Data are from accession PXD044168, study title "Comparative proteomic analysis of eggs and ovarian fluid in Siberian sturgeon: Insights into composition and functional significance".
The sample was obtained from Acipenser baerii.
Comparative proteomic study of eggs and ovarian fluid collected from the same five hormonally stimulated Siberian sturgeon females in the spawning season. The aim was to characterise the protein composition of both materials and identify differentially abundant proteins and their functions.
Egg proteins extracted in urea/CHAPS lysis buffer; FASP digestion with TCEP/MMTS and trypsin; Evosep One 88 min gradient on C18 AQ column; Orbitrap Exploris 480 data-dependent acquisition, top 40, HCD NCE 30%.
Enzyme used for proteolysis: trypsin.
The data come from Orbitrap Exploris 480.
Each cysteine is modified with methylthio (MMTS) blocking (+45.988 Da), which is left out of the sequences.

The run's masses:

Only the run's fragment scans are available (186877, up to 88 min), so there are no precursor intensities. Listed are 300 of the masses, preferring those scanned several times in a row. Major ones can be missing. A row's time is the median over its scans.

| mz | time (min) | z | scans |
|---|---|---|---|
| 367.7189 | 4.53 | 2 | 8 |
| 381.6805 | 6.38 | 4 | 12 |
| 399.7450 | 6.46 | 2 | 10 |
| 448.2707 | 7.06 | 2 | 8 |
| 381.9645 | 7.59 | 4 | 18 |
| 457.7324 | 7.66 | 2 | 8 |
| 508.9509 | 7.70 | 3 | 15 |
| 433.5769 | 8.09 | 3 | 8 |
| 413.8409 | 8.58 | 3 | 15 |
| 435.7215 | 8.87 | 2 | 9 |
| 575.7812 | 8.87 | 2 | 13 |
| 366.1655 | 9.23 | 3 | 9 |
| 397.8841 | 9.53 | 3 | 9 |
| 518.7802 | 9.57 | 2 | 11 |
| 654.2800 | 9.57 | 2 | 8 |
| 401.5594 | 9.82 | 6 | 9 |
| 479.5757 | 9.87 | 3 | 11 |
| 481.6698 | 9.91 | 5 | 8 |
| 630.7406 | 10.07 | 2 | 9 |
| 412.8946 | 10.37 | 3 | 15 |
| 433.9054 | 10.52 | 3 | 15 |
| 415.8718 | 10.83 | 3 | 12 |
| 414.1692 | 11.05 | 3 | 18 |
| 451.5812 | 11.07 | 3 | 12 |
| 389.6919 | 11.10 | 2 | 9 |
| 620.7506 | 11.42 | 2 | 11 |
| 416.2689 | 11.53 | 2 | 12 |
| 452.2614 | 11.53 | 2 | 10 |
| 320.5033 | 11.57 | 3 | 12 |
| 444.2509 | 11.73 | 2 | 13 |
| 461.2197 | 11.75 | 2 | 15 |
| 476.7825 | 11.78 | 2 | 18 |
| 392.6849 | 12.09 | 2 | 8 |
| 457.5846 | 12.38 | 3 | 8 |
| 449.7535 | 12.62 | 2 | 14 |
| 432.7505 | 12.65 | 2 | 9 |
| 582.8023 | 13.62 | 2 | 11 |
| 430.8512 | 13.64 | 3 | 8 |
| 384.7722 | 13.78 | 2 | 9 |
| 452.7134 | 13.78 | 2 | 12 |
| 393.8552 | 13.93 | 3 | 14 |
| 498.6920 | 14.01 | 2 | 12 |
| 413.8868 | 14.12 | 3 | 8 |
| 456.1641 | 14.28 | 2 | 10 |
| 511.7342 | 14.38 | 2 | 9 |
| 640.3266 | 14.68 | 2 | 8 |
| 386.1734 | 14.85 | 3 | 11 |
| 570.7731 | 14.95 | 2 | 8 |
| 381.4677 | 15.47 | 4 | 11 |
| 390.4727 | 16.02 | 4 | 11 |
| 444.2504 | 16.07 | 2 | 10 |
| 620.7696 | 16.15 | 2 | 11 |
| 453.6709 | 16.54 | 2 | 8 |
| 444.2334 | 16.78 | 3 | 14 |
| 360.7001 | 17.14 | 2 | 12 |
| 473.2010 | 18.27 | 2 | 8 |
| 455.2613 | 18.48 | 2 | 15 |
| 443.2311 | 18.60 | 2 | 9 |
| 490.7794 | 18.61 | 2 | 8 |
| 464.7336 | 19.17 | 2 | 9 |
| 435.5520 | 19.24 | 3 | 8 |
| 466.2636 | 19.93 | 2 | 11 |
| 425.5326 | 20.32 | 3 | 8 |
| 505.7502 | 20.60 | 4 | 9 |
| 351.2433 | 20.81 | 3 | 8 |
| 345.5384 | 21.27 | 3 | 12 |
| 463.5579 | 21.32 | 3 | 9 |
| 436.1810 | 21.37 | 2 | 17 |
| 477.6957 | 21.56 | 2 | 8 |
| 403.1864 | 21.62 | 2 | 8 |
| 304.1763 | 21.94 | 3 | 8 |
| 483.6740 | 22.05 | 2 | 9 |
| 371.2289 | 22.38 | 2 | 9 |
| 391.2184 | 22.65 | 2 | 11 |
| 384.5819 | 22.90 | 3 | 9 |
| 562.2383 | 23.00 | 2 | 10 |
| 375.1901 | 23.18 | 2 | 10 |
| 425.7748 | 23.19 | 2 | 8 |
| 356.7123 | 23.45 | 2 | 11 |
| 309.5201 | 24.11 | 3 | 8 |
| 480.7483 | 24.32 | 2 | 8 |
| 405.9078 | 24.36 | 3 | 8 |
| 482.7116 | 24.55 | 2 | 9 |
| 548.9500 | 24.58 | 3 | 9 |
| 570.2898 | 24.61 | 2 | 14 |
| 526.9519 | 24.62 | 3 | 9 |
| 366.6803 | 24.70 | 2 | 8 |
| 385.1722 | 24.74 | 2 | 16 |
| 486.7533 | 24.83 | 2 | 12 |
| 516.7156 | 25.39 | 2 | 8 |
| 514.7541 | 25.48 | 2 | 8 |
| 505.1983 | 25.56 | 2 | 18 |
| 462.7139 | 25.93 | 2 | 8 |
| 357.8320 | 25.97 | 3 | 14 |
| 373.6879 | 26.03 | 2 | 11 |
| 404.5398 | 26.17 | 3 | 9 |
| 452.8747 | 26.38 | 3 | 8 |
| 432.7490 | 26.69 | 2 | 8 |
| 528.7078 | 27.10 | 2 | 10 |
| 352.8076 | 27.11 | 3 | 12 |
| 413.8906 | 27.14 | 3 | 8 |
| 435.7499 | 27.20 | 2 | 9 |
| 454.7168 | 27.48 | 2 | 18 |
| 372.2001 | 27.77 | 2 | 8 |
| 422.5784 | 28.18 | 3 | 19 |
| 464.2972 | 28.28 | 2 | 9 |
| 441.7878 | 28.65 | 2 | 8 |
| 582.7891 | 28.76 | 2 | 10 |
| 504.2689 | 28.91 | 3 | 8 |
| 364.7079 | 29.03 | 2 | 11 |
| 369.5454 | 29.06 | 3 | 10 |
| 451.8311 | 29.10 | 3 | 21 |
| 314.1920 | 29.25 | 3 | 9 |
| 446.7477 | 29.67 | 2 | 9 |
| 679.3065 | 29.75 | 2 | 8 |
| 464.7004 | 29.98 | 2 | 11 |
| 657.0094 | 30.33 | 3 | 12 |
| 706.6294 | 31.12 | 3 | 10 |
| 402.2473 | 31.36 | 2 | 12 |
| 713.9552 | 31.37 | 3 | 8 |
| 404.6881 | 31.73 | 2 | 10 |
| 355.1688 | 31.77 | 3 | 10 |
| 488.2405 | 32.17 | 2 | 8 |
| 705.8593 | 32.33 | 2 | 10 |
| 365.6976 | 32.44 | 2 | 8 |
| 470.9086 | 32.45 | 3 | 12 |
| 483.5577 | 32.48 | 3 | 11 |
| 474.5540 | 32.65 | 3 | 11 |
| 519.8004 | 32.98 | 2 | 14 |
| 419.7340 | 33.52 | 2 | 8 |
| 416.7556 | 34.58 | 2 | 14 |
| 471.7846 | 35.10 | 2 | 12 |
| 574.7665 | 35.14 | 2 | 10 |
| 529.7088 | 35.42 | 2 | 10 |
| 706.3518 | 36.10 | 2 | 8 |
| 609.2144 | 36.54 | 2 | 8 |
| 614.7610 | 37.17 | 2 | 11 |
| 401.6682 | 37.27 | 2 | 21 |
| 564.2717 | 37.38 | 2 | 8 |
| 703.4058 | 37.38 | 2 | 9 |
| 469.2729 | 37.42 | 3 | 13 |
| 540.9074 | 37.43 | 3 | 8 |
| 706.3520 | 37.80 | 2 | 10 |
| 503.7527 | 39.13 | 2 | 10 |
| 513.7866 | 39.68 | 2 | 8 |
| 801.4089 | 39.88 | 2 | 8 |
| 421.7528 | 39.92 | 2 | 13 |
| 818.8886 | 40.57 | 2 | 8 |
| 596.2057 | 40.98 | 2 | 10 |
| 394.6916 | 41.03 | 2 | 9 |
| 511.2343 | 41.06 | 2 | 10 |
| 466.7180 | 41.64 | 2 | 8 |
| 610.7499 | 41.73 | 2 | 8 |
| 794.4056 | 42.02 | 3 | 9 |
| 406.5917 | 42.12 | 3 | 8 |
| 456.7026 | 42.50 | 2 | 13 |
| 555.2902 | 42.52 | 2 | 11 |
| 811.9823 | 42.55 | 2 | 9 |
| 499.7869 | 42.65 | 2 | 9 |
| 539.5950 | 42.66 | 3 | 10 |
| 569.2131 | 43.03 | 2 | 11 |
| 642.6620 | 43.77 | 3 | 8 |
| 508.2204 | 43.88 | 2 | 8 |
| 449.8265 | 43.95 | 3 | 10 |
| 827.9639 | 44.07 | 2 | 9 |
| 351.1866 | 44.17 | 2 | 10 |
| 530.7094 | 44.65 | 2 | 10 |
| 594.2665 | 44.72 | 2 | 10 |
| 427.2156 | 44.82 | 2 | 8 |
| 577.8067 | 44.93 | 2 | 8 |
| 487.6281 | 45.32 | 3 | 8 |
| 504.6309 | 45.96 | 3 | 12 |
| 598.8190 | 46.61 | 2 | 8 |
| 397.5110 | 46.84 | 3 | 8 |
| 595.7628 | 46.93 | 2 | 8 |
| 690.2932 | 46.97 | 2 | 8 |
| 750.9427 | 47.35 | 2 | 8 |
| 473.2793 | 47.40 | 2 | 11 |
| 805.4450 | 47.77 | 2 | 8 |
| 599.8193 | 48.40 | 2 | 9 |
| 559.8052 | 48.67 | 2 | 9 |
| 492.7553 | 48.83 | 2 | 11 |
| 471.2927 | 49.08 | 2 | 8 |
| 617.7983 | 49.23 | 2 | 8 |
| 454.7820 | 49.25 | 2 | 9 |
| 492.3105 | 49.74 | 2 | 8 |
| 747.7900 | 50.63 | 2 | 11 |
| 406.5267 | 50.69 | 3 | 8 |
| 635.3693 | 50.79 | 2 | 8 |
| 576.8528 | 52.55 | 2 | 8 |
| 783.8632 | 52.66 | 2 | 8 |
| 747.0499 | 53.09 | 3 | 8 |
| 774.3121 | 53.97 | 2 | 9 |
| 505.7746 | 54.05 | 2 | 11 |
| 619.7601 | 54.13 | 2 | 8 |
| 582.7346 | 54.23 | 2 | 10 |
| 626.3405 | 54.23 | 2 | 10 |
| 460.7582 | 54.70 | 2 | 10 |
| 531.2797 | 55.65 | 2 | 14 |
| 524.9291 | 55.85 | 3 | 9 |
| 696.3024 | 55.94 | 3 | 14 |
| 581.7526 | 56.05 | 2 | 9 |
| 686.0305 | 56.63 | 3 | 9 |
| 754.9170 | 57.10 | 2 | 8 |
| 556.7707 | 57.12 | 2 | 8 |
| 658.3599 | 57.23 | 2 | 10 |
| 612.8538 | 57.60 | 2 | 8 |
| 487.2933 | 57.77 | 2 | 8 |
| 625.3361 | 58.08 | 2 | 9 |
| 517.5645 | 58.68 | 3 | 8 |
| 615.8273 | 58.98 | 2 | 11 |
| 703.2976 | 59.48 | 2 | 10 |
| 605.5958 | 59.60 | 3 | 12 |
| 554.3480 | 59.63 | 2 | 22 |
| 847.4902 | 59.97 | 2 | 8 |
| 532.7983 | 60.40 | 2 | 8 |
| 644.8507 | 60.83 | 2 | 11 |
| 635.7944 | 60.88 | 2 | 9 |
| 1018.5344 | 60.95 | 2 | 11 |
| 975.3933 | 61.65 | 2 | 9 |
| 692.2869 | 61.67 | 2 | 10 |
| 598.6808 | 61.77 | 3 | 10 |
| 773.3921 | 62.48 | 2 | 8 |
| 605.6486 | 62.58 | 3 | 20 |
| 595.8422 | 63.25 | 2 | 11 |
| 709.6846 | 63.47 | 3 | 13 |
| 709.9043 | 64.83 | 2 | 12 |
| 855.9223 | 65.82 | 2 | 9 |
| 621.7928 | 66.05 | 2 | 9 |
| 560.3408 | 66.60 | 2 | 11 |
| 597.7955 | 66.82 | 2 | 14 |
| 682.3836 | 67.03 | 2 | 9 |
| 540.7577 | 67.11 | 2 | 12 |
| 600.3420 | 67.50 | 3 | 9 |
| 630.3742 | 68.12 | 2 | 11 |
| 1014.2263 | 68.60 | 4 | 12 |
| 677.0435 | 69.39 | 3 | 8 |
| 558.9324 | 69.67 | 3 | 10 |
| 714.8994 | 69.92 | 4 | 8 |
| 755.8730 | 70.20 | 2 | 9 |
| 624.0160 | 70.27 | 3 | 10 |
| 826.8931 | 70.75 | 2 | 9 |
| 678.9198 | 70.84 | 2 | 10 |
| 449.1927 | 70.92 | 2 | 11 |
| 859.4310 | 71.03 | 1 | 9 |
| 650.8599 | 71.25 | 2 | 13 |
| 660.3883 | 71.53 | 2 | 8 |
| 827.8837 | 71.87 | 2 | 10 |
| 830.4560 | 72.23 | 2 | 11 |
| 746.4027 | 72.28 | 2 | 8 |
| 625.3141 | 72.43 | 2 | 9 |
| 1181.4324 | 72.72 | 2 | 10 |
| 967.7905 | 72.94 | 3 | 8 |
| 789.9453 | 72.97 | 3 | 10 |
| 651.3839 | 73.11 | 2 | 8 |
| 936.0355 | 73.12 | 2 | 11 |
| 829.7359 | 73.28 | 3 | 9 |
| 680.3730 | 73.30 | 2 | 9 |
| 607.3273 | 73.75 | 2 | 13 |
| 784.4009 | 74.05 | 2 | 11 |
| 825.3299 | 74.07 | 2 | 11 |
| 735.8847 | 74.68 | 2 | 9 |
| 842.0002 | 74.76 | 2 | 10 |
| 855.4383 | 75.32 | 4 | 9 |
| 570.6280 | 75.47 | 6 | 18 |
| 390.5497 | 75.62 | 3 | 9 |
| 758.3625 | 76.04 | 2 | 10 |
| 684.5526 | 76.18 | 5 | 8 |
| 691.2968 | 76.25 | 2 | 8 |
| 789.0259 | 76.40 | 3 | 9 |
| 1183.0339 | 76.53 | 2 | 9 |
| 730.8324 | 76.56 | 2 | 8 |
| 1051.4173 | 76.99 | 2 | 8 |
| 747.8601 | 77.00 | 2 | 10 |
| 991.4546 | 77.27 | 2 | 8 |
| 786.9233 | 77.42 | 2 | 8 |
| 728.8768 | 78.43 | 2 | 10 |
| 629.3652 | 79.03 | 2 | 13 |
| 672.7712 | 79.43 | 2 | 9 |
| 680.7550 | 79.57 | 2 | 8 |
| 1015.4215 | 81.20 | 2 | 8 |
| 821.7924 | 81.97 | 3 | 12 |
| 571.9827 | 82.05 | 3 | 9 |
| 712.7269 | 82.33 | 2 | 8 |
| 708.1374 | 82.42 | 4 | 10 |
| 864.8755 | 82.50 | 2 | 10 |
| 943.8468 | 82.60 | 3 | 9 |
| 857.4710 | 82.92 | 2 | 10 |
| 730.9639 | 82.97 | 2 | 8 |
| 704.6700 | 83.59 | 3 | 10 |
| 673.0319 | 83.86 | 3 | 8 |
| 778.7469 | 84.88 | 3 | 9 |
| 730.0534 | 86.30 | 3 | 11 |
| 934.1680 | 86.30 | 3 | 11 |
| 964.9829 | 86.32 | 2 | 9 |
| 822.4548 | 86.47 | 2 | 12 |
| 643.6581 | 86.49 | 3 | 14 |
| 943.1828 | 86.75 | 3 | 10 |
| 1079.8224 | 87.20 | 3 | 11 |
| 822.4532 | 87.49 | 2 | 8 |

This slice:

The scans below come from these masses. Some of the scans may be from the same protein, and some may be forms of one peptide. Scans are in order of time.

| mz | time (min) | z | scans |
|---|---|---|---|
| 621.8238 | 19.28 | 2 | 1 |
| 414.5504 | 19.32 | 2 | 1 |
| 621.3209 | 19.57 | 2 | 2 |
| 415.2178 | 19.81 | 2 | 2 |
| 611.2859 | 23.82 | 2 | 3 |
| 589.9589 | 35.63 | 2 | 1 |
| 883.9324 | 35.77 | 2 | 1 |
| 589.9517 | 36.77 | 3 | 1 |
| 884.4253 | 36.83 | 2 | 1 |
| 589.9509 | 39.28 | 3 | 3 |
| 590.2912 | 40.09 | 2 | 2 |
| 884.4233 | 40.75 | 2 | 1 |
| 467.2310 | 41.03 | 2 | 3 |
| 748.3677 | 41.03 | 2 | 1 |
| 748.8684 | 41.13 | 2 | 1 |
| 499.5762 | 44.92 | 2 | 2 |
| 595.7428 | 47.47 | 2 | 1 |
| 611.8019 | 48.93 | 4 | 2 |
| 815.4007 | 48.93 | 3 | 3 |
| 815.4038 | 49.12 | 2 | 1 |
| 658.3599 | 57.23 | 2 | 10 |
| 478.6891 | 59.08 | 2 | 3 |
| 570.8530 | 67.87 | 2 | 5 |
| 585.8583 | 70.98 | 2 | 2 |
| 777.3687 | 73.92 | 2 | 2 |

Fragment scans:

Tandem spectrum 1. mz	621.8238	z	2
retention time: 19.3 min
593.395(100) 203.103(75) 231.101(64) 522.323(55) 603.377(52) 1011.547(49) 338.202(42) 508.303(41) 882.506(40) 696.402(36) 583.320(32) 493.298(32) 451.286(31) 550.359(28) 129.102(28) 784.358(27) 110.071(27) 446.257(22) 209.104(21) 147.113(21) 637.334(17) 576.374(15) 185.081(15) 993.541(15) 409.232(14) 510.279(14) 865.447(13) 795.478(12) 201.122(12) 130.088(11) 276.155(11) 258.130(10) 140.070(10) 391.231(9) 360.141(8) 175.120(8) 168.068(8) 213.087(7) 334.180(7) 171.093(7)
Leading candidate: TEESVIHAVEK at M+1
Probability: 0.99
Ion assignments: 203.103 (a2); 231.101 (b2); 1011.547 (y9); 882.506 (y8); 696.402 (y6); 583.320 (y5); 129.102 (y1-H2O); 110.071 (imm(H)); 446.257 (y4); 209.104 (internal-HA); 147.113 (y1); 993.541 (y9-H2O); 795.478 (y7); 130.088 (y1-NH3); 276.155 (y2); 360.141 (b3); 213.087 (b2-H2O)

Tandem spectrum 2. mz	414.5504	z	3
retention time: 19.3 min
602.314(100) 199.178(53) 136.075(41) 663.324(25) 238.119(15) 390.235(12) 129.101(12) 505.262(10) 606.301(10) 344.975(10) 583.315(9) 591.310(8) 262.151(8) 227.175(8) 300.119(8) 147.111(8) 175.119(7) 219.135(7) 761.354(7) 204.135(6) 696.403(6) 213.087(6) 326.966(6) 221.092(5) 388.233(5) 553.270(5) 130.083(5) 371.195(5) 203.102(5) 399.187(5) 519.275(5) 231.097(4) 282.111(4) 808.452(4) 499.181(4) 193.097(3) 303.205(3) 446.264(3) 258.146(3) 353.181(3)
Leading candidate: TEESVIHAVEK
Probability: 0.90
Ion assignments: 129.101 (y1-H2O); 583.315 (y5); 147.111 (y1); 696.403 (y6); 213.087 (b2-H2O); 203.102 (a2); 231.097 (b2); 446.264 (y4); 258.146 (y2-H2O)

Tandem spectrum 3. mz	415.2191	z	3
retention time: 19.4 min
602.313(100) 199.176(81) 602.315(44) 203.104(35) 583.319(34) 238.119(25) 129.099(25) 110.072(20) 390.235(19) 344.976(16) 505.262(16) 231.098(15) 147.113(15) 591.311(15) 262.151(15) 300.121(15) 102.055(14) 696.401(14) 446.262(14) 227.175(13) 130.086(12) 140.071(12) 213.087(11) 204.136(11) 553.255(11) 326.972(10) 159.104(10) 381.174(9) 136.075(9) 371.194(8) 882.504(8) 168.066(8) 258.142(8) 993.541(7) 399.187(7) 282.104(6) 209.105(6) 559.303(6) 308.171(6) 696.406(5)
Leading candidate: TEESVIHAVEK at M+2
Probability: 0.99
Ion assignments: 203.104 (a2); 583.319 (y5); 110.072 (imm(H)); 231.098 (b2); 147.113 (y1); 102.055 (imm(E)); 446.262 (y4); 130.086 (y1-NH3); 213.087 (b2-H2O); 882.504 (y8); 258.142 (y2-H2O); 993.541 (y9-H2O); 308.171 (internal-HAV); 696.406 (y6)

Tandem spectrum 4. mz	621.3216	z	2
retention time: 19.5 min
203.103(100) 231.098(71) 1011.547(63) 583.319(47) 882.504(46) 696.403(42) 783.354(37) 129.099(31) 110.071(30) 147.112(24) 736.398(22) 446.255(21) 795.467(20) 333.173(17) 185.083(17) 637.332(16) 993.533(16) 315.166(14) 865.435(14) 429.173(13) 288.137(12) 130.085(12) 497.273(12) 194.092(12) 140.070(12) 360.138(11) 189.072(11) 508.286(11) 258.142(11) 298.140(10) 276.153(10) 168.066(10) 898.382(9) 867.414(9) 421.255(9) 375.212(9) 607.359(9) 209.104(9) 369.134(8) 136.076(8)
Same neutral mass as scan 2, in a different charge state and at about the same time. Recurring here: scan 2's b2, y1, y4, y5 and y6.
Leading candidate: TEESVIHAVEK
Probability: 0.99
Ion assignments: 203.103 (a2); 231.098 (b2); 1011.547 (y9); 583.319 (y5); 882.504 (y8); 696.403 (y6); 110.071 (imm(H)); 147.112 (y1); 446.255 (y4); 795.467 (y7); 993.533 (y9-H2O); 130.085 (y1-NH3); 497.273 (y9-H2O^2); 360.138 (b3); 258.142 (y2-H2O); 276.153 (y2); 867.414 (b8); 421.255 (internal-VIHA); 209.104 (internal-HA)

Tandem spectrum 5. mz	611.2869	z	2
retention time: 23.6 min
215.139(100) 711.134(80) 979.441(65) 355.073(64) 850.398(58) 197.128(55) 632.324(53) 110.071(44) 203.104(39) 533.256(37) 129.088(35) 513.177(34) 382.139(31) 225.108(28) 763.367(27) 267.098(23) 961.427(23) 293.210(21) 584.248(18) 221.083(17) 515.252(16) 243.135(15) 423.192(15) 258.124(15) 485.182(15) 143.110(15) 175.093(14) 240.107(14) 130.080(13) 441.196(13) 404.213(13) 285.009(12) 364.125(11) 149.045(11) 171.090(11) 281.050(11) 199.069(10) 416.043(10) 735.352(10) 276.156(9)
Leading candidate: EIESMVEQEK
Probability: 0.99
Ion assignments: 215.139 (a2); 979.441 (y8); 850.398 (y7); 632.324 (y5); 533.256 (y4); 763.367 (y6); 961.427 (y8-H2O); 515.252 (y4-H2O); 243.135 (b2); 441.196 (b4-H2O); 404.213 (y3); 276.156 (y2)

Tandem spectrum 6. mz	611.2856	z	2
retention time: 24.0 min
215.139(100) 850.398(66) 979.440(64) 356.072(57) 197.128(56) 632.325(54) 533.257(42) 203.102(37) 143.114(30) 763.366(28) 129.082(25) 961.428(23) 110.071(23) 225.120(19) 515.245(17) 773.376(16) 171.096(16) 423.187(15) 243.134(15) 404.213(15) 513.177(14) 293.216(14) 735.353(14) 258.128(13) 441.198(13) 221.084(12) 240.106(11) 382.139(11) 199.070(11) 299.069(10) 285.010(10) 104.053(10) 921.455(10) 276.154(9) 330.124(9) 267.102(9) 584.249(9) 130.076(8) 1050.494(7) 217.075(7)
The same precursor as scan 5 and at about the same time. The peaks in common include that scan's b2, y2, y3, y4, y5, y6, y7 and y8.
Leading candidate: EIESMVEQEK
Probability: 0.99
Ion assignments: 215.139 (a2); 850.398 (y7); 979.440 (y8); 632.325 (y5); 533.257 (y4); 763.366 (y6); 961.428 (y8-H2O); 515.245 (y4-H2O); 243.134 (b2); 404.213 (y3); 441.198 (b4-H2O); 104.053 (imm(M)); 276.154 (y2)

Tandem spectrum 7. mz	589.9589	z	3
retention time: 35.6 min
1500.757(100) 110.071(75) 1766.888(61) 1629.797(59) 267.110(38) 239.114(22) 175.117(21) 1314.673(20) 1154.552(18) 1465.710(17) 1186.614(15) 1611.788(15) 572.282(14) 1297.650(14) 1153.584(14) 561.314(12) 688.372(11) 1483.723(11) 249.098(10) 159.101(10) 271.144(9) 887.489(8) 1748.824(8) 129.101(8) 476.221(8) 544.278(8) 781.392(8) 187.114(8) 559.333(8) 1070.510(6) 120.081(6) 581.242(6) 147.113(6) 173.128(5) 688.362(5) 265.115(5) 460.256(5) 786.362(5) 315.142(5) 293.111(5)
Leading candidate: HEWQVNGLDEIRDR at M+1
Probability: 0.99
Ion assignments: 1500.757 (y12); 110.071 (imm(H)); 1629.797 (y13); 267.110 (b2); 239.114 (a2); 175.117 (y1); 1314.673 (y11); 1186.614 (y10); 1611.788 (y13-H2O); 1297.650 (y11-NH3); 688.372 (y5); 1483.723 (y12-NH3); 249.098 (b2-H2O); 544.278 (y9^2); 559.333 (y4); 1070.510 (y9-NH3); 581.242 (b4); 786.362 (y6-NH3); 315.142 (internal-WQ)

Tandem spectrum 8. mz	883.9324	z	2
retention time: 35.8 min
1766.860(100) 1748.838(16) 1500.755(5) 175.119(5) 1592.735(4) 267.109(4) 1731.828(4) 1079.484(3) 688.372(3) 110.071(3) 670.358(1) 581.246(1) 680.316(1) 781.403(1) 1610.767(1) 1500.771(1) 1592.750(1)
Leading candidate: HEWQVNGLDEIRDR
Probability: 0.90
Ion assignments: 1766.860 (precursor); 1500.755 (y12); 175.119 (y1); 267.109 (b2); 1079.484 (b9); 688.372 (y5); 110.071 (imm(H)); 670.358 (y5-H2O); 581.246 (b4); 680.316 (b5); 1592.750 (b13)

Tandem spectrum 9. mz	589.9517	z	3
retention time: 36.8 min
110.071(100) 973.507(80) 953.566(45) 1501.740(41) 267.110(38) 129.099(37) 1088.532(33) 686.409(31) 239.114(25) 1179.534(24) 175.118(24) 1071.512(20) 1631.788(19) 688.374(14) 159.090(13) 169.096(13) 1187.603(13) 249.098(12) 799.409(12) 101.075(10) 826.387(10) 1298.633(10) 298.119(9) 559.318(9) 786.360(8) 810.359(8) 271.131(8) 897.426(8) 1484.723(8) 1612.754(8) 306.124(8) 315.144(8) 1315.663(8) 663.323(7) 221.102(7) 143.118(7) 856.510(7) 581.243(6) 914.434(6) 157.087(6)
Relative to scan 8, this peptide measures about 0.98 Da heavier. Recurring here: scan 8's b2, b4, y1 and y5. Moved by the same mass: scan 8's y12 to 1501.740.
Leading candidate: HEWQVN[+0.9840]GLDEIRDR
Probability: 0.98
Ion assignments: 110.071 (imm(H)); 973.507 (y8); 1501.740 (y12); 267.110 (b2); 1088.532 (y9); 239.114 (a2); 175.118 (y1); 1071.512 (y9-NH3); 688.374 (y5); 159.090 (imm(W)); 1187.603 (y10); 249.098 (b2-H2O); 1298.633 (y11-NH3); 1484.723 (y12-NH3); 315.144 (internal-WQ); 1315.663 (y11); 581.243 (b4)

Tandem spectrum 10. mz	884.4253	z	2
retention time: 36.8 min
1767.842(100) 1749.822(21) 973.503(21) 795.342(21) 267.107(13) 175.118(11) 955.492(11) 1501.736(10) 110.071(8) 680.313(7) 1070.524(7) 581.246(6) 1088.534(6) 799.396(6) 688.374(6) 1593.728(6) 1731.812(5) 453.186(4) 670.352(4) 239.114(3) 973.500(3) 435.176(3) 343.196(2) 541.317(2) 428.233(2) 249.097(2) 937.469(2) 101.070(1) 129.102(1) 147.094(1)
The same neutral mass as scan 9, in a different charge state and at about the same time. Recurring here: scan 9's b2, b4, y1, y5, y8, y9 and y12.
Leading candidate: HEWQVN[+0.9840]GLDEIRDR
Probability: 0.99
Ion assignments: 1767.842 (precursor); 973.503 (y8); 795.342 (b6); 267.107 (b2); 175.118 (y1); 955.492 (y8-H2O); 1501.736 (y12); 110.071 (imm(H)); 680.313 (b5); 1070.524 (y9-H2O); 581.246 (b4); 1088.534 (y9); 688.374 (y5); 1593.728 (b13); 453.186 (b3); 239.114 (a2); 435.176 (b3-H2O); 541.317 (y4-H2O); 428.233 (y3-H2O); 249.097 (b2-H2O); 101.070 (imm(Q))

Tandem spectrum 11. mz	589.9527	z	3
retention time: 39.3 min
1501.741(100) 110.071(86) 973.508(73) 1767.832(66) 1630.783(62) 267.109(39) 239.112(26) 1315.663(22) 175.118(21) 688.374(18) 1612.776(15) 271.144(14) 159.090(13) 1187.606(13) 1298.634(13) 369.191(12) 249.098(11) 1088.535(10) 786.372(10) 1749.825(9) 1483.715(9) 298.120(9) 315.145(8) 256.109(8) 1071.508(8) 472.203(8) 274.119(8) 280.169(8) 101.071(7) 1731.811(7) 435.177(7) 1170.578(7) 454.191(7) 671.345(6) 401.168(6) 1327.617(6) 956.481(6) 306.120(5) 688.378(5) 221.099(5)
The same neutral mass as scan 10, at another charge, but 2 min later. Recurring here: scan 10's b2, y1, y5, y8, y9 and y12.
Leading candidate: HEWQVN[+0.9840]GLDEIRDR
Probability: 0.99
Ion assignments: 1501.741 (y12); 110.071 (imm(H)); 973.508 (y8); 1767.832 (precursor); 1630.783 (y13); 267.109 (b2); 239.112 (a2); 1315.663 (y11); 175.118 (y1); 688.374 (y5); 1612.776 (y13-H2O); 159.090 (imm(W)); 1187.606 (y10); 1298.634 (y11-NH3); 249.098 (b2-H2O); 1088.535 (y9); 786.372 (y6-NH3); 315.145 (internal-WQ); 1071.508 (y9-NH3); 280.169 (y4^2); 101.071 (imm(Q)); 435.177 (b3-H2O); 1170.578 (y10-NH3); 671.345 (y5-NH3); 401.168 (internal-N[+0.9840]GLD); 956.481 (y8-NH3)

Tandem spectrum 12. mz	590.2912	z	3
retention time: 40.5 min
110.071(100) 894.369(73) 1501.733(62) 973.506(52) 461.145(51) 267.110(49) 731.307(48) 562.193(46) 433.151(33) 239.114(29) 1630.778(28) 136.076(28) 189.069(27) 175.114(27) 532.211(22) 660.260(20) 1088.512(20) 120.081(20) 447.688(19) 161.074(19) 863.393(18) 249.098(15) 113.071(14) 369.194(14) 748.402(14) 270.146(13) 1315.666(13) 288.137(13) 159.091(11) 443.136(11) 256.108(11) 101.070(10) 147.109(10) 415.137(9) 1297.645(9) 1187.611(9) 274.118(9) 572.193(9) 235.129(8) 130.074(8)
Leading candidate: HEWQVNGLDEIRDR at M+2
Probability: 0.40
Also possible: HEWQVN[+0.9840]GLDEIRDR at M+1 (prob. 0.15)
Either deamidation, or the instrument picked a heavier isotope.
Ion assignments for the first candidate: 110.071 (imm(H)); 973.506 (y8); 267.110 (b2); 239.114 (a2); 249.098 (b2-H2O); 159.091 (imm(W)); 101.070 (imm(Q)); 1297.645 (y11-NH3)

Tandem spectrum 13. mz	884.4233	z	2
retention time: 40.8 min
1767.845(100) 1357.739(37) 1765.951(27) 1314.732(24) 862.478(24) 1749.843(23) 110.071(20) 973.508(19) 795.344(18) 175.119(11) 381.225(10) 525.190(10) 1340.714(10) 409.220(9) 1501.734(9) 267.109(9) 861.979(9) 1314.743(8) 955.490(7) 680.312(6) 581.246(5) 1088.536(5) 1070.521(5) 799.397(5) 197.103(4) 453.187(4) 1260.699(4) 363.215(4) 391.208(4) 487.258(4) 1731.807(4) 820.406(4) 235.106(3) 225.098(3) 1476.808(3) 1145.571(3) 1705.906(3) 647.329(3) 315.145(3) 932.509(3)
Same neutral mass as scan 9, in a different charge state, but 4 min later. Recurring here: that scan's b2, b4, y1, y8, y9 and y12.
Leading candidate: HEWQVN[+0.9840]GLDEIRDR
Probability: 0.90
Ion assignments: 1767.845 (precursor); 110.071 (imm(H)); 973.508 (y8); 795.344 (b6); 175.119 (y1); 1501.734 (y12); 267.109 (b2); 955.490 (y8-H2O); 680.312 (b5); 581.246 (b4); 1088.536 (y9); 1070.521 (y9-H2O); 453.187 (b3); 487.258 (y8^2)

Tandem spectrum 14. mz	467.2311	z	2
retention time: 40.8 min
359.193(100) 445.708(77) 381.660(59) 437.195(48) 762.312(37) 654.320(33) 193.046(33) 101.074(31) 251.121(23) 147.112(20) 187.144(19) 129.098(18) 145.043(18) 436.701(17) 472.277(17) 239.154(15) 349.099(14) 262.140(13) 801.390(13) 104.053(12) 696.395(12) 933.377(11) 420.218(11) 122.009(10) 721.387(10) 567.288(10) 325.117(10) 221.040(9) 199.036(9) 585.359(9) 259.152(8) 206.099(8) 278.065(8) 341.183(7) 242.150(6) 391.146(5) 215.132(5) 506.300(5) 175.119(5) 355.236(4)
Leading candidate: ACQLIPDK
Probability: 0.99
Ion assignments: 359.193 (y3); 193.046 (a2); 147.112 (y1); 472.277 (y4); 349.099 (b3); 262.140 (y2); 696.395 (y6-NH3); 221.040 (b2); 585.359 (y5); 341.183 (y3-H2O); 391.146 (internal-CQL); 355.236 (internal-QLI)

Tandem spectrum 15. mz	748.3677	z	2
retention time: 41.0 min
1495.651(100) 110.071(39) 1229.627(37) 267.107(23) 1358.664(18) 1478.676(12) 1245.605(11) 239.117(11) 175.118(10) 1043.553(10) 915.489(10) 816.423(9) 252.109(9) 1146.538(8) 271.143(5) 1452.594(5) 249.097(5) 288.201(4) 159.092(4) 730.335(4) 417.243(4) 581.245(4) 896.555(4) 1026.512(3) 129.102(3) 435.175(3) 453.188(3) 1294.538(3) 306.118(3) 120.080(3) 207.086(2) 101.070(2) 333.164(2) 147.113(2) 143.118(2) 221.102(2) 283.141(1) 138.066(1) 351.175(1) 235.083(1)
Relative to scan 8, this peptide measures about 271.13 Da lighter. The peaks in common include scan 8's b2, b4 and y1. Shifted by that mass: scan 8's y5 to 417.243 (y3 here), y12 to 1229.627 (y10 here).
Leading candidate: HEWQVNGLDEIR
Probability: 0.99
Ion assignments: 110.071 (imm(H)); 1229.627 (y10); 267.107 (b2); 1358.664 (y11); 239.117 (a2); 175.118 (y1); 1043.553 (y9); 915.489 (y8); 816.423 (y7); 249.097 (b2-H2O); 288.201 (y2); 159.092 (imm(W)); 417.243 (y3); 581.245 (b4); 1026.512 (y9-NH3); 435.175 (b3-H2O); 453.188 (b3); 101.070 (imm(Q))

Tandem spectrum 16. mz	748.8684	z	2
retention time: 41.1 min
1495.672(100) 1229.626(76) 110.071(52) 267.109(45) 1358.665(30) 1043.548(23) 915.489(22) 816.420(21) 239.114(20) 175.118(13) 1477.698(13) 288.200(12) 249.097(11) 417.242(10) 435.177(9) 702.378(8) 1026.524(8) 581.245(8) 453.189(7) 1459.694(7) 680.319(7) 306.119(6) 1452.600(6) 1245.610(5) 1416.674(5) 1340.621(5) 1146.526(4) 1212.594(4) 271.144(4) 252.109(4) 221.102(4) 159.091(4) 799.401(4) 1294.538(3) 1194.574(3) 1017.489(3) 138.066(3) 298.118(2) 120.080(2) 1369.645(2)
Leading candidate: HEWQVNGLDEIR at M+1
Probability: 0.99
Ion assignments: 1229.626 (y10); 110.071 (imm(H)); 267.109 (b2); 1358.665 (y11); 1043.548 (y9); 915.489 (y8); 816.420 (y7); 239.114 (a2); 175.118 (y1); 288.200 (y2); 249.097 (b2-H2O); 417.242 (y3); 435.177 (b3-H2O); 702.378 (y6); 1026.524 (y9-NH3); 581.245 (b4); 453.189 (b3); 680.319 (b5); 1212.594 (y10-NH3); 159.091 (imm(W)); 799.401 (y7-NH3)

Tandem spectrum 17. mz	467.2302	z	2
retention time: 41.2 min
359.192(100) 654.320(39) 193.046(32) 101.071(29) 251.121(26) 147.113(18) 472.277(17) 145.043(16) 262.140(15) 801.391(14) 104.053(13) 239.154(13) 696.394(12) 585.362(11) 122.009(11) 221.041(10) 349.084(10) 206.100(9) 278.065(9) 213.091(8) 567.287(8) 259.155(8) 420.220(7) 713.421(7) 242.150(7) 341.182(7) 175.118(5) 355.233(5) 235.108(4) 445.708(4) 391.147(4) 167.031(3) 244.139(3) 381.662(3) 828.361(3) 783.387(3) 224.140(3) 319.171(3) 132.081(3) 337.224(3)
The same precursor as scan 14 and at about the same time. The peaks in common include that scan's b2, y1, y2, y3, y4 and y5.
Leading candidate: ACQLIPDK
Probability: 0.99
Ion assignments: 359.192 (y3); 193.046 (a2); 101.071 (imm(Q)); 147.113 (y1); 472.277 (y4); 262.140 (y2); 696.394 (y6-NH3); 585.362 (y5); 221.041 (b2); 278.065 (internal-CQ); 713.421 (y6); 242.150 (internal-QL); 341.182 (y3-H2O); 355.233 (internal-QLI); 391.147 (internal-CQL)

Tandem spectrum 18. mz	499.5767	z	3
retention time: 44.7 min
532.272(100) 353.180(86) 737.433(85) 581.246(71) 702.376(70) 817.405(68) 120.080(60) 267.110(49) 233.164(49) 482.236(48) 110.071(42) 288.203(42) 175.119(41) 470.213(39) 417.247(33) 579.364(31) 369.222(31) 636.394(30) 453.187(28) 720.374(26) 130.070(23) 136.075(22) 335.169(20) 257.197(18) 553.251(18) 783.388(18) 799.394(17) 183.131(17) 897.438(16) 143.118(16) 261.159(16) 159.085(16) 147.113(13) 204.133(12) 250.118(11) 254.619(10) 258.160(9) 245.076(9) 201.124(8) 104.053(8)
Compared with scan 15, this peptide measures about 0.99 Da heavier. The peaks in common include scan 15's b2, b3, b4, y1, y2 and y3. Shifted by that mass: that scan's y7 to 817.405.
Leading candidate: HEWQVN[+0.9840]GLDEIR
Probability: 0.90
Ion assignments: 532.272 (y4); 581.246 (b4); 702.376 (y6); 817.405 (y7); 267.110 (b2); 110.071 (imm(H)); 288.203 (y2); 175.119 (y1); 417.247 (y3); 453.187 (b3); 553.251 (a4); 799.394 (y7-H2O); 245.076 (internal-DE)

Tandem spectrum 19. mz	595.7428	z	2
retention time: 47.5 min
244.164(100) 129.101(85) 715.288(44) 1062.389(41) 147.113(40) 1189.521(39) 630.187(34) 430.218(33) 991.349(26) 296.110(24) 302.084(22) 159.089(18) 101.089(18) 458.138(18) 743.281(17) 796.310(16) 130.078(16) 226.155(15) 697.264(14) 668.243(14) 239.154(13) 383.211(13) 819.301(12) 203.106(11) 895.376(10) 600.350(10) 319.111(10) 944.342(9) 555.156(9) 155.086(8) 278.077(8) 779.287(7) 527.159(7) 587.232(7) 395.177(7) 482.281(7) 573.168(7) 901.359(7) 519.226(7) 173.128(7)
Leading candidate: KAGDFCQVCK
Probability: 0.99
Ion assignments: 129.101 (y1-H2O); 1062.389 (y9); 147.113 (y1); 991.349 (y8); 296.110 (y2); 796.310 (b7); 819.301 (y6); 895.376 (b8); 779.287 (b7-NH3); 587.232 (precursor-NH3^2); 395.177 (y3)

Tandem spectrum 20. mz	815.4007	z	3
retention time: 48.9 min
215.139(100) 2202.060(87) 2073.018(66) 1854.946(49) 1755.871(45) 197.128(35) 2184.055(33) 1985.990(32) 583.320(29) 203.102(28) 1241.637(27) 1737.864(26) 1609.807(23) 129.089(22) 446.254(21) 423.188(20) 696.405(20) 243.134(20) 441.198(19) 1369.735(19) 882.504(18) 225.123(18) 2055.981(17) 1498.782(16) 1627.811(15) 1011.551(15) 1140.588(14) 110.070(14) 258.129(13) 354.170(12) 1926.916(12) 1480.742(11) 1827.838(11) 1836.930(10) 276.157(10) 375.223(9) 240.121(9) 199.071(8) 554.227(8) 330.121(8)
Compared with scan 4, this peptide measures about 1202.55 Da heavier. The peaks in common include that scan's y2, y5, y6, y8 and y9.
Leading candidate: EIESMVEQEKTEESVIHAVEK
Probability: 0.99
Ion assignments: 215.139 (a2); 2202.060 (y19); 2073.018 (y18); 1854.946 (y16); 1755.871 (y15); 2184.055 (y19-H2O); 1985.990 (y17); 583.320 (y5); 1241.637 (y11); 1737.864 (y15-H2O); 1609.807 (y14-NH3); 696.405 (y6); 243.134 (b2); 441.198 (b4-H2O); 1369.735 (y12); 882.504 (y8); 225.123 (b2-H2O); 2055.981 (y18-NH3); 1498.782 (y13); 1011.551 (y9); 1140.588 (y10); 110.070 (imm(H)); 354.170 (b3-H2O); 1836.930 (y16-H2O); 276.157 (y2); 375.223 (y3)

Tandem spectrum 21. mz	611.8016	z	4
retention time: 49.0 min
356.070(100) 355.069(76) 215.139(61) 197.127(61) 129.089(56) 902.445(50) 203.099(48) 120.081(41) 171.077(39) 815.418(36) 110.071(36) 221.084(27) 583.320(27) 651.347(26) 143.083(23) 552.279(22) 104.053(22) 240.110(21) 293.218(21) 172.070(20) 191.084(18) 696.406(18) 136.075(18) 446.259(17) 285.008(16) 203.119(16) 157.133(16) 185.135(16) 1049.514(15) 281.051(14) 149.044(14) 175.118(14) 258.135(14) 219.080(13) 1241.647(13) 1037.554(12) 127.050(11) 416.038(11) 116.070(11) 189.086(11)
Same neutral mass as scan 20, in a different charge state and at about the same time. Recurring here: scan 20's y5, y6 and y11.
Leading candidate: EIESMVEQEKTEESVIHAVEK
Probability: 0.60
Ion assignments: 215.139 (a2); 110.071 (imm(H)); 583.320 (y5); 104.053 (imm(M)); 696.406 (y6); 446.259 (y4); 1241.647 (y11)

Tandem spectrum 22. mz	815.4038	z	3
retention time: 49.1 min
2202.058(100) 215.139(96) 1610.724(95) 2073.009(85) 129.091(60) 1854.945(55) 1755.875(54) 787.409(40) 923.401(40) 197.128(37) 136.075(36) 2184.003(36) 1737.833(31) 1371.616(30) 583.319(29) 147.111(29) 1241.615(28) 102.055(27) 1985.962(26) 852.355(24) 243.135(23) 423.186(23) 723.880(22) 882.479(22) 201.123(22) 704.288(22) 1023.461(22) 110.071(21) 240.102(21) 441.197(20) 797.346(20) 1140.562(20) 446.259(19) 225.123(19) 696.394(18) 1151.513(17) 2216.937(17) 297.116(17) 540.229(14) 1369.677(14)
Same precursor as scan 20 and at about the same time. Shared peaks include that scan's y5, y6, y11, y15, y16, y17, y18 and y19.
Leading candidate: EIESMVEQEKTEESVIHAVEK
Probability: 0.99
Ion assignments: 2202.058 (y19); 215.139 (a2); 2073.009 (y18); 1854.945 (y16); 1755.875 (y15); 1737.833 (y15-H2O); 583.319 (y5); 147.111 (y1); 1241.615 (y11); 102.055 (a1); 1985.962 (y17); 243.135 (b2); 110.071 (imm(H)); 441.197 (b4-H2O); 446.259 (y4); 225.123 (b2-H2O); 696.394 (y6)

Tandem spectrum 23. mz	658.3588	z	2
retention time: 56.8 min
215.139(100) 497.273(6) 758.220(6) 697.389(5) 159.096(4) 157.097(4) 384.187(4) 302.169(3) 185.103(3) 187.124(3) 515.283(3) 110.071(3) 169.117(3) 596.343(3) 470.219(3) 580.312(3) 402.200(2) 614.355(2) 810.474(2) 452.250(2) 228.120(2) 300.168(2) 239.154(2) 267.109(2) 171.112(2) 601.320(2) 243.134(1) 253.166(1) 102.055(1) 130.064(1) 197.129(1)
Leading candidate: LGGSTVVTLEGSPV
Probability: 0.90
Ion assignments: 215.139 (y2); 497.273 (b6-H2O); 697.389 (b8-H2O); 302.169 (y3); 515.283 (b6); 596.343 (b7-H2O); 470.219 (y5-H2O); 614.355 (b7); 810.474 (b9-H2O); 171.112 (b2); 601.320 (y6); 243.134 (internal-LE); 102.055 (imm(E)); 197.129 (y2-H2O)

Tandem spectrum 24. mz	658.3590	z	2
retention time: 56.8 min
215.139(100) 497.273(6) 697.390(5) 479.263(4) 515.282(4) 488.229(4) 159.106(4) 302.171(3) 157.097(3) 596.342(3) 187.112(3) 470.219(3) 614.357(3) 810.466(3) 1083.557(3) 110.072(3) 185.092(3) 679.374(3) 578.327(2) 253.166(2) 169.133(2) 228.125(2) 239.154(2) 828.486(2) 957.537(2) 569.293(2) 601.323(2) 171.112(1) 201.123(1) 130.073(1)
Same precursor as scan 23 and at about the same time. Shared peaks include scan 23's b2, b6, b7, y2, y3 and y6.
Leading candidate: LGGSTVVTLEGSPV
Probability: 0.99
Ion assignments: 215.139 (y2); 497.273 (b6-H2O); 697.390 (b8-H2O); 515.282 (b6); 488.229 (y5); 302.171 (y3); 157.097 (internal-SP-CO); 596.342 (b7-H2O); 470.219 (y5-H2O); 614.357 (b7); 810.466 (b9-H2O); 1083.557 (b12-H2O); 185.092 (internal-SP); 828.486 (b9); 957.537 (b10); 601.323 (y6); 171.112 (b2); 201.123 (internal-TV)

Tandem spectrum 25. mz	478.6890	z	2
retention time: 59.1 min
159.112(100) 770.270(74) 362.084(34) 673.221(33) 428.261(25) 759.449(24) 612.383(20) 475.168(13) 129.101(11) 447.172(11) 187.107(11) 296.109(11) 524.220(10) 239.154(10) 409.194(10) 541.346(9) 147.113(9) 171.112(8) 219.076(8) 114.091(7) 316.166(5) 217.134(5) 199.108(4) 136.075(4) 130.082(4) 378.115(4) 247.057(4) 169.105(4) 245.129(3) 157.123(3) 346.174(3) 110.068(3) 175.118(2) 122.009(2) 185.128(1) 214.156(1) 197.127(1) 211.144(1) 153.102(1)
Leading candidate: SVPCDLCK
Probability: 0.99
Ion assignments: 159.112 (a2); 770.270 (y6); 362.084 (internal-PCD); 673.221 (y5); 475.168 (internal-PCDL); 129.101 (y1-H2O); 187.107 (b2); 296.109 (y2); 524.220 (y4); 409.194 (y3); 147.113 (y1); 378.115 (internal-CDL); 247.057 (internal-PC); 197.127 (internal-VP)
Apparently also in the isolation window: TPFALPVGR (2+), giving 175.118 (y1); 199.108 (b2); 346.174 (b3); 428.261 (y4); 541.346 (y5); 612.383 (y6); 759.449 (y7)

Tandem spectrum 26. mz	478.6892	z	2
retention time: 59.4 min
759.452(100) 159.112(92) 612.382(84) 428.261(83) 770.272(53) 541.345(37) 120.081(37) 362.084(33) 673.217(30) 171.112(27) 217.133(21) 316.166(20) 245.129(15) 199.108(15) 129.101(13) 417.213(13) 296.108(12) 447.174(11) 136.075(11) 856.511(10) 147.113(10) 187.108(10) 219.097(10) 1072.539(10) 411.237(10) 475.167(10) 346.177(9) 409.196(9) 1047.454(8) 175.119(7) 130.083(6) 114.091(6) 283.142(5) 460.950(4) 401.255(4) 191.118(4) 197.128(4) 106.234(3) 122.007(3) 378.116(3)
The same precursor as scan 25 and at about the same time. Shared peaks include that scan's b2, y1, y2, y3, y5 and y6.
Leading candidate: SVPCDLCK
Probability: 0.99
Ion assignments: 159.112 (a2); 770.272 (y6); 362.084 (internal-PCD); 673.217 (y5); 129.101 (y1-H2O); 296.108 (y2); 147.113 (y1); 187.108 (b2); 475.167 (internal-PCDL); 409.196 (y3); 378.116 (internal-CDL)
Apparently also in the isolation window: TPFALPVGR (2+), giving 175.119 (y1); 199.108 (b2); 346.177 (b3); 417.213 (b4); 428.261 (y4); 541.345 (y5); 612.382 (y6); 759.452 (y7)

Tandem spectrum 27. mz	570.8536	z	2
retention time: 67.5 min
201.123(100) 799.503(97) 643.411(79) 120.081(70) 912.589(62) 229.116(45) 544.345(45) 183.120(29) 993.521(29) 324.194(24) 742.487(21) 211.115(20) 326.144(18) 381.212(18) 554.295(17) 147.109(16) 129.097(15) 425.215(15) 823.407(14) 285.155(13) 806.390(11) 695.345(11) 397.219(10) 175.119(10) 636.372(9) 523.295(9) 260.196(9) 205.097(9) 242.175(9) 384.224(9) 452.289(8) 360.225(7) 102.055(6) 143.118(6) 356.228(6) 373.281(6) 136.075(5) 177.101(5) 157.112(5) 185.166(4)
Leading candidate: EVLGVVGNLLK
Probability: 0.99
Ion assignments: 201.123 (a2); 799.503 (y8); 643.411 (y6); 912.589 (y9); 229.116 (b2); 544.345 (y5); 324.194 (b3-H2O); 742.487 (y7); 381.212 (b4-H2O); 285.155 (internal-GNL); 636.372 (b7-H2O); 260.196 (y2); 384.224 (internal-VGNL); 102.055 (a1); 373.281 (y3)

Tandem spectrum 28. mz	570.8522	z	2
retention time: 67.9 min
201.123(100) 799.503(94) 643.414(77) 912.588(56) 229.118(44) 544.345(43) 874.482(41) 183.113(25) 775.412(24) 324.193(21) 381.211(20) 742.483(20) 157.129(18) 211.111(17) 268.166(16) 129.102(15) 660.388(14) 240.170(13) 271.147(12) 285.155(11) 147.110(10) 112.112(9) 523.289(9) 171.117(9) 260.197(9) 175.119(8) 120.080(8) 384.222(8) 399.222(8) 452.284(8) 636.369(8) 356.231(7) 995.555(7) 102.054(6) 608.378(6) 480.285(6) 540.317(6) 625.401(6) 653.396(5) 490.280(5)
The same precursor as scan 27 and at about the same time. The peaks in common include scan 27's b2, y2, y5, y6, y7, y8 and y9.
Leading candidate: EVLGVVGNLLK
Probability: 0.99
Ion assignments: 201.123 (a2); 799.503 (y8); 643.414 (y6); 912.588 (y9); 229.118 (b2); 544.345 (y5); 324.193 (b3-H2O); 381.211 (b4-H2O); 742.483 (y7); 129.102 (y1-H2O); 285.155 (internal-GNL); 147.110 (y1); 260.197 (y2); 384.222 (internal-VGNL); 399.222 (b4); 636.369 (b7-H2O); 102.054 (a1); 480.285 (b5-H2O)

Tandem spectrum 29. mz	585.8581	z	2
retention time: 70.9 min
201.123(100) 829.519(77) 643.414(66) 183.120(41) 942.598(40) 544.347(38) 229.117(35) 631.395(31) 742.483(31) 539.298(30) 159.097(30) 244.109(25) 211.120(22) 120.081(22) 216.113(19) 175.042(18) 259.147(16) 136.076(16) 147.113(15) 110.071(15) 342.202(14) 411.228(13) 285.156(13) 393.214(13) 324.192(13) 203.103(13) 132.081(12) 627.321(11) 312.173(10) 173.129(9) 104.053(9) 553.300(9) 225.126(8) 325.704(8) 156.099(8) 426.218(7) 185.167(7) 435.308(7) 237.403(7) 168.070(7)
Leading candidate: EVLSVVGNLLK
Probability: 0.99
Ion assignments: 201.123 (a2); 829.519 (y8); 643.414 (y6); 942.598 (y9); 544.347 (y5); 229.117 (b2); 742.483 (y7); 147.113 (y1); 342.202 (b3); 411.228 (b4-H2O); 285.156 (internal-GNL); 324.192 (b3-H2O)

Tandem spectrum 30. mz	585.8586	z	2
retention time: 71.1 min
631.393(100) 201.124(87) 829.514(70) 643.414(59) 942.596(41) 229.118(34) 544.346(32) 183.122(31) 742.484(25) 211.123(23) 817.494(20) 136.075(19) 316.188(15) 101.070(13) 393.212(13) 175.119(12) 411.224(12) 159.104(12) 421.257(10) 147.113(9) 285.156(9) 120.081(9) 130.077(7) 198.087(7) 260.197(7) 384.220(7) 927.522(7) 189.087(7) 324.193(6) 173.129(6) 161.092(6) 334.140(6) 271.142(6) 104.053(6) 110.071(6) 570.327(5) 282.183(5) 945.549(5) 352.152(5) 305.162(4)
Same precursor as scan 29 and at about the same time. Recurring here: that scan's b2, y1, y5, y6, y7, y8 and y9.
Leading candidate: EVLSVVGNLLK
Probability: 0.99
Ion assignments: 201.124 (a2); 829.514 (y8); 643.414 (y6); 942.596 (y9); 229.118 (b2); 544.346 (y5); 742.484 (y7); 411.224 (b4-H2O); 147.113 (y1); 285.156 (internal-GNL); 260.197 (y2); 324.193 (b3-H2O); 271.142 (internal-VGN)

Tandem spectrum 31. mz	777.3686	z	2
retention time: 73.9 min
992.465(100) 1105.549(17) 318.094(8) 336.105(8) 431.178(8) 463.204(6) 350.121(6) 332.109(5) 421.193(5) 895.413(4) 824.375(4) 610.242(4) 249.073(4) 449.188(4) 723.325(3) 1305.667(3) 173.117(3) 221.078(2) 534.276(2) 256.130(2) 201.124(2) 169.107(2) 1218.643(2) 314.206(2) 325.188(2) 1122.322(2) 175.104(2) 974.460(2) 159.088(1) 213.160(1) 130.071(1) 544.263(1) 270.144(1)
Leading candidate: VCSILPATLSAQCR
Probability: 0.99
Ion assignments: 992.465 (y9); 1105.549 (y10); 318.094 (b3-H2O); 336.105 (b3); 431.178 (b4-H2O); 463.204 (internal-CSIL); 350.121 (internal-CSI); 332.109 (internal-CSI-H2O); 421.193 (a4); 895.413 (y8); 824.375 (y7); 610.242 (y5); 249.073 (b2); 449.188 (b4); 723.325 (y6); 1305.667 (y12); 221.078 (a2); 201.124 (internal-SI); 1218.643 (y11); 314.206 (internal-SIL); 974.460 (y9-H2O); 544.263 (b5-H2O); 270.144 (internal-PAT)

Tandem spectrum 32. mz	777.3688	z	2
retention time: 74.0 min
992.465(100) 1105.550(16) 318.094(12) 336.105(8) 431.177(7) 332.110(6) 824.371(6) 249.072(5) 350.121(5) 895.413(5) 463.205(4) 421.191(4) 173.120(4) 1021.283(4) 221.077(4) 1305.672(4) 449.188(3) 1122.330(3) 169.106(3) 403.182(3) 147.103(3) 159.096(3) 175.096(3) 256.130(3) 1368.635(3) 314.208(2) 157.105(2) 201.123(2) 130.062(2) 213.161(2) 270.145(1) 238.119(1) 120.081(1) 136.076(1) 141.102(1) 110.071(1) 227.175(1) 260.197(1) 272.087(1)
The same precursor as scan 31 and at about the same time. The peaks in common include scan 31's b2, b3, b4, y7, y8, y9, y10 and y12.
Leading candidate: VCSILPATLSAQCR
Probability: 0.90
Ion assignments: 992.465 (y9); 1105.550 (y10); 318.094 (b3-H2O); 336.105 (b3); 431.177 (b4-H2O); 332.110 (internal-CSI-H2O); 824.371 (y7); 249.072 (b2); 350.121 (internal-CSI); 895.413 (y8); 463.205 (internal-CSIL); 421.191 (a4); 221.077 (a2); 1305.672 (y12); 449.188 (b4); 314.208 (internal-SIL); 201.123 (internal-SI); 270.145 (internal-PAT); 227.175 (internal-IL)

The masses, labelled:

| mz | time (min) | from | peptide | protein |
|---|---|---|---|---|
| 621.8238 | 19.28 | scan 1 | TEESVIHAVEK at M+1 | Pulmonary surfactant-associated protein B (A0A444UKV7) |
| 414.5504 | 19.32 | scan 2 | TEESVIHAVEK | Pulmonary surfactant-associated protein B (A0A444UKV7) |
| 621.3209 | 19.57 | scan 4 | TEESVIHAVEK | Pulmonary surfactant-associated protein B (A0A444UKV7) |
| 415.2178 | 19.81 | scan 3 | TEESVIHAVEK at M+2 | Pulmonary surfactant-associated protein B (A0A444UKV7) |
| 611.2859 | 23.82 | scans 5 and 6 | EIESMVEQEK | Pulmonary surfactant-associated protein B (A0A444UKV7) |
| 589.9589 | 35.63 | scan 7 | HEWQVNGLDEIRDR at M+1 | Atlastin-3 (A0A444V069) |
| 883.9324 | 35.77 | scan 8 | HEWQVNGLDEIRDR | Atlastin-3 (A0A444V069) |
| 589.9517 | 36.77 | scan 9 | HEWQVN[+0.9840]GLDEIRDR | Atlastin-3 (A0A444V069) |
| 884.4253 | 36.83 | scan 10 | HEWQVN[+0.9840]GLDEIRDR | Atlastin-3 (A0A444V069) |
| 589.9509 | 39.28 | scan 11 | HEWQVN[+0.9840]GLDEIRDR | Atlastin-3 (A0A444V069) |
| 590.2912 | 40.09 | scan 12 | HEWQVNGLDEIRDR at M+2 (only a guess) | Atlastin-3 (A0A444V069), if the peptide is right |
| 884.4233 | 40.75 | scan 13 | HEWQVN[+0.9840]GLDEIRDR | Atlastin-3 (A0A444V069) |
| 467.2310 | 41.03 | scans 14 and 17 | ACQLIPDK | Pulmonary surfactant-associated protein B (A0A444UKV7) |
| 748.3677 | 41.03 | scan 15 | HEWQVNGLDEIR | Atlastin-3 (A0A444V069) |
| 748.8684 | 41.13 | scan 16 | HEWQVNGLDEIR at M+1 | Atlastin-3 (A0A444V069) |
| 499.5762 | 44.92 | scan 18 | HEWQVN[+0.9840]GLDEIR | Atlastin-3 (A0A444V069) |
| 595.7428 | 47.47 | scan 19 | KAGDFCQVCK | Pulmonary surfactant-associated protein B (A0A444UKV7) |
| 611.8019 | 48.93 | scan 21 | EIESMVEQEKTEESVIHAVEK (uncertain) | Pulmonary surfactant-associated protein B (A0A444UKV7), if the peptide is right |
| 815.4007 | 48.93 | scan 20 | EIESMVEQEKTEESVIHAVEK | Pulmonary surfactant-associated protein B (A0A444UKV7) |
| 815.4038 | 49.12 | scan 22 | EIESMVEQEKTEESVIHAVEK | Pulmonary surfactant-associated protein B (A0A444UKV7) |
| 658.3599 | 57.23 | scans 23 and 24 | LGGSTVVTLEGSPV | Atlastin-3 (A0A444V069) |
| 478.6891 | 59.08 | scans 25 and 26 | SVPCDLCK | Pulmonary surfactant-associated protein B (A0A444UKV7) |
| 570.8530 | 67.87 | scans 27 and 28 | EVLGVVGNLLK | a variant or close relative of Pulmonary surfactant-associated protein B (A0A444UKV7) |
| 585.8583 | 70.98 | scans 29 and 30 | EVLSVVGNLLK | Pulmonary surfactant-associated protein B (A0A444UKV7) |
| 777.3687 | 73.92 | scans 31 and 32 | VCSILPATLSAQCR | Pulmonary surfactant-associated protein B (A0A444UKV7) |

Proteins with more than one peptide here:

- Scans 1, 2, 3, 4, 5, 6, 14, 17, 19, 20, 22, 25, 26, 27, 28, 29, 30, 31 and 32: 9 peptides of Pulmonary surfactant-associated protein B (EOD39_0877, A0A444UKV7, Acipenser ruthenus) or of its close relatives. Scan 21 may belong here too.
- Scans 7, 8, 9, 10, 11, 13, 15, 16, 18, 23 and 24: 3 peptides of Atlastin-3 (EOD39_18645, A0A444V069, Acipenser ruthenus). These scans cover residues 439-452 and 459-472 of its 472 residues. Scan 12 may belong here too.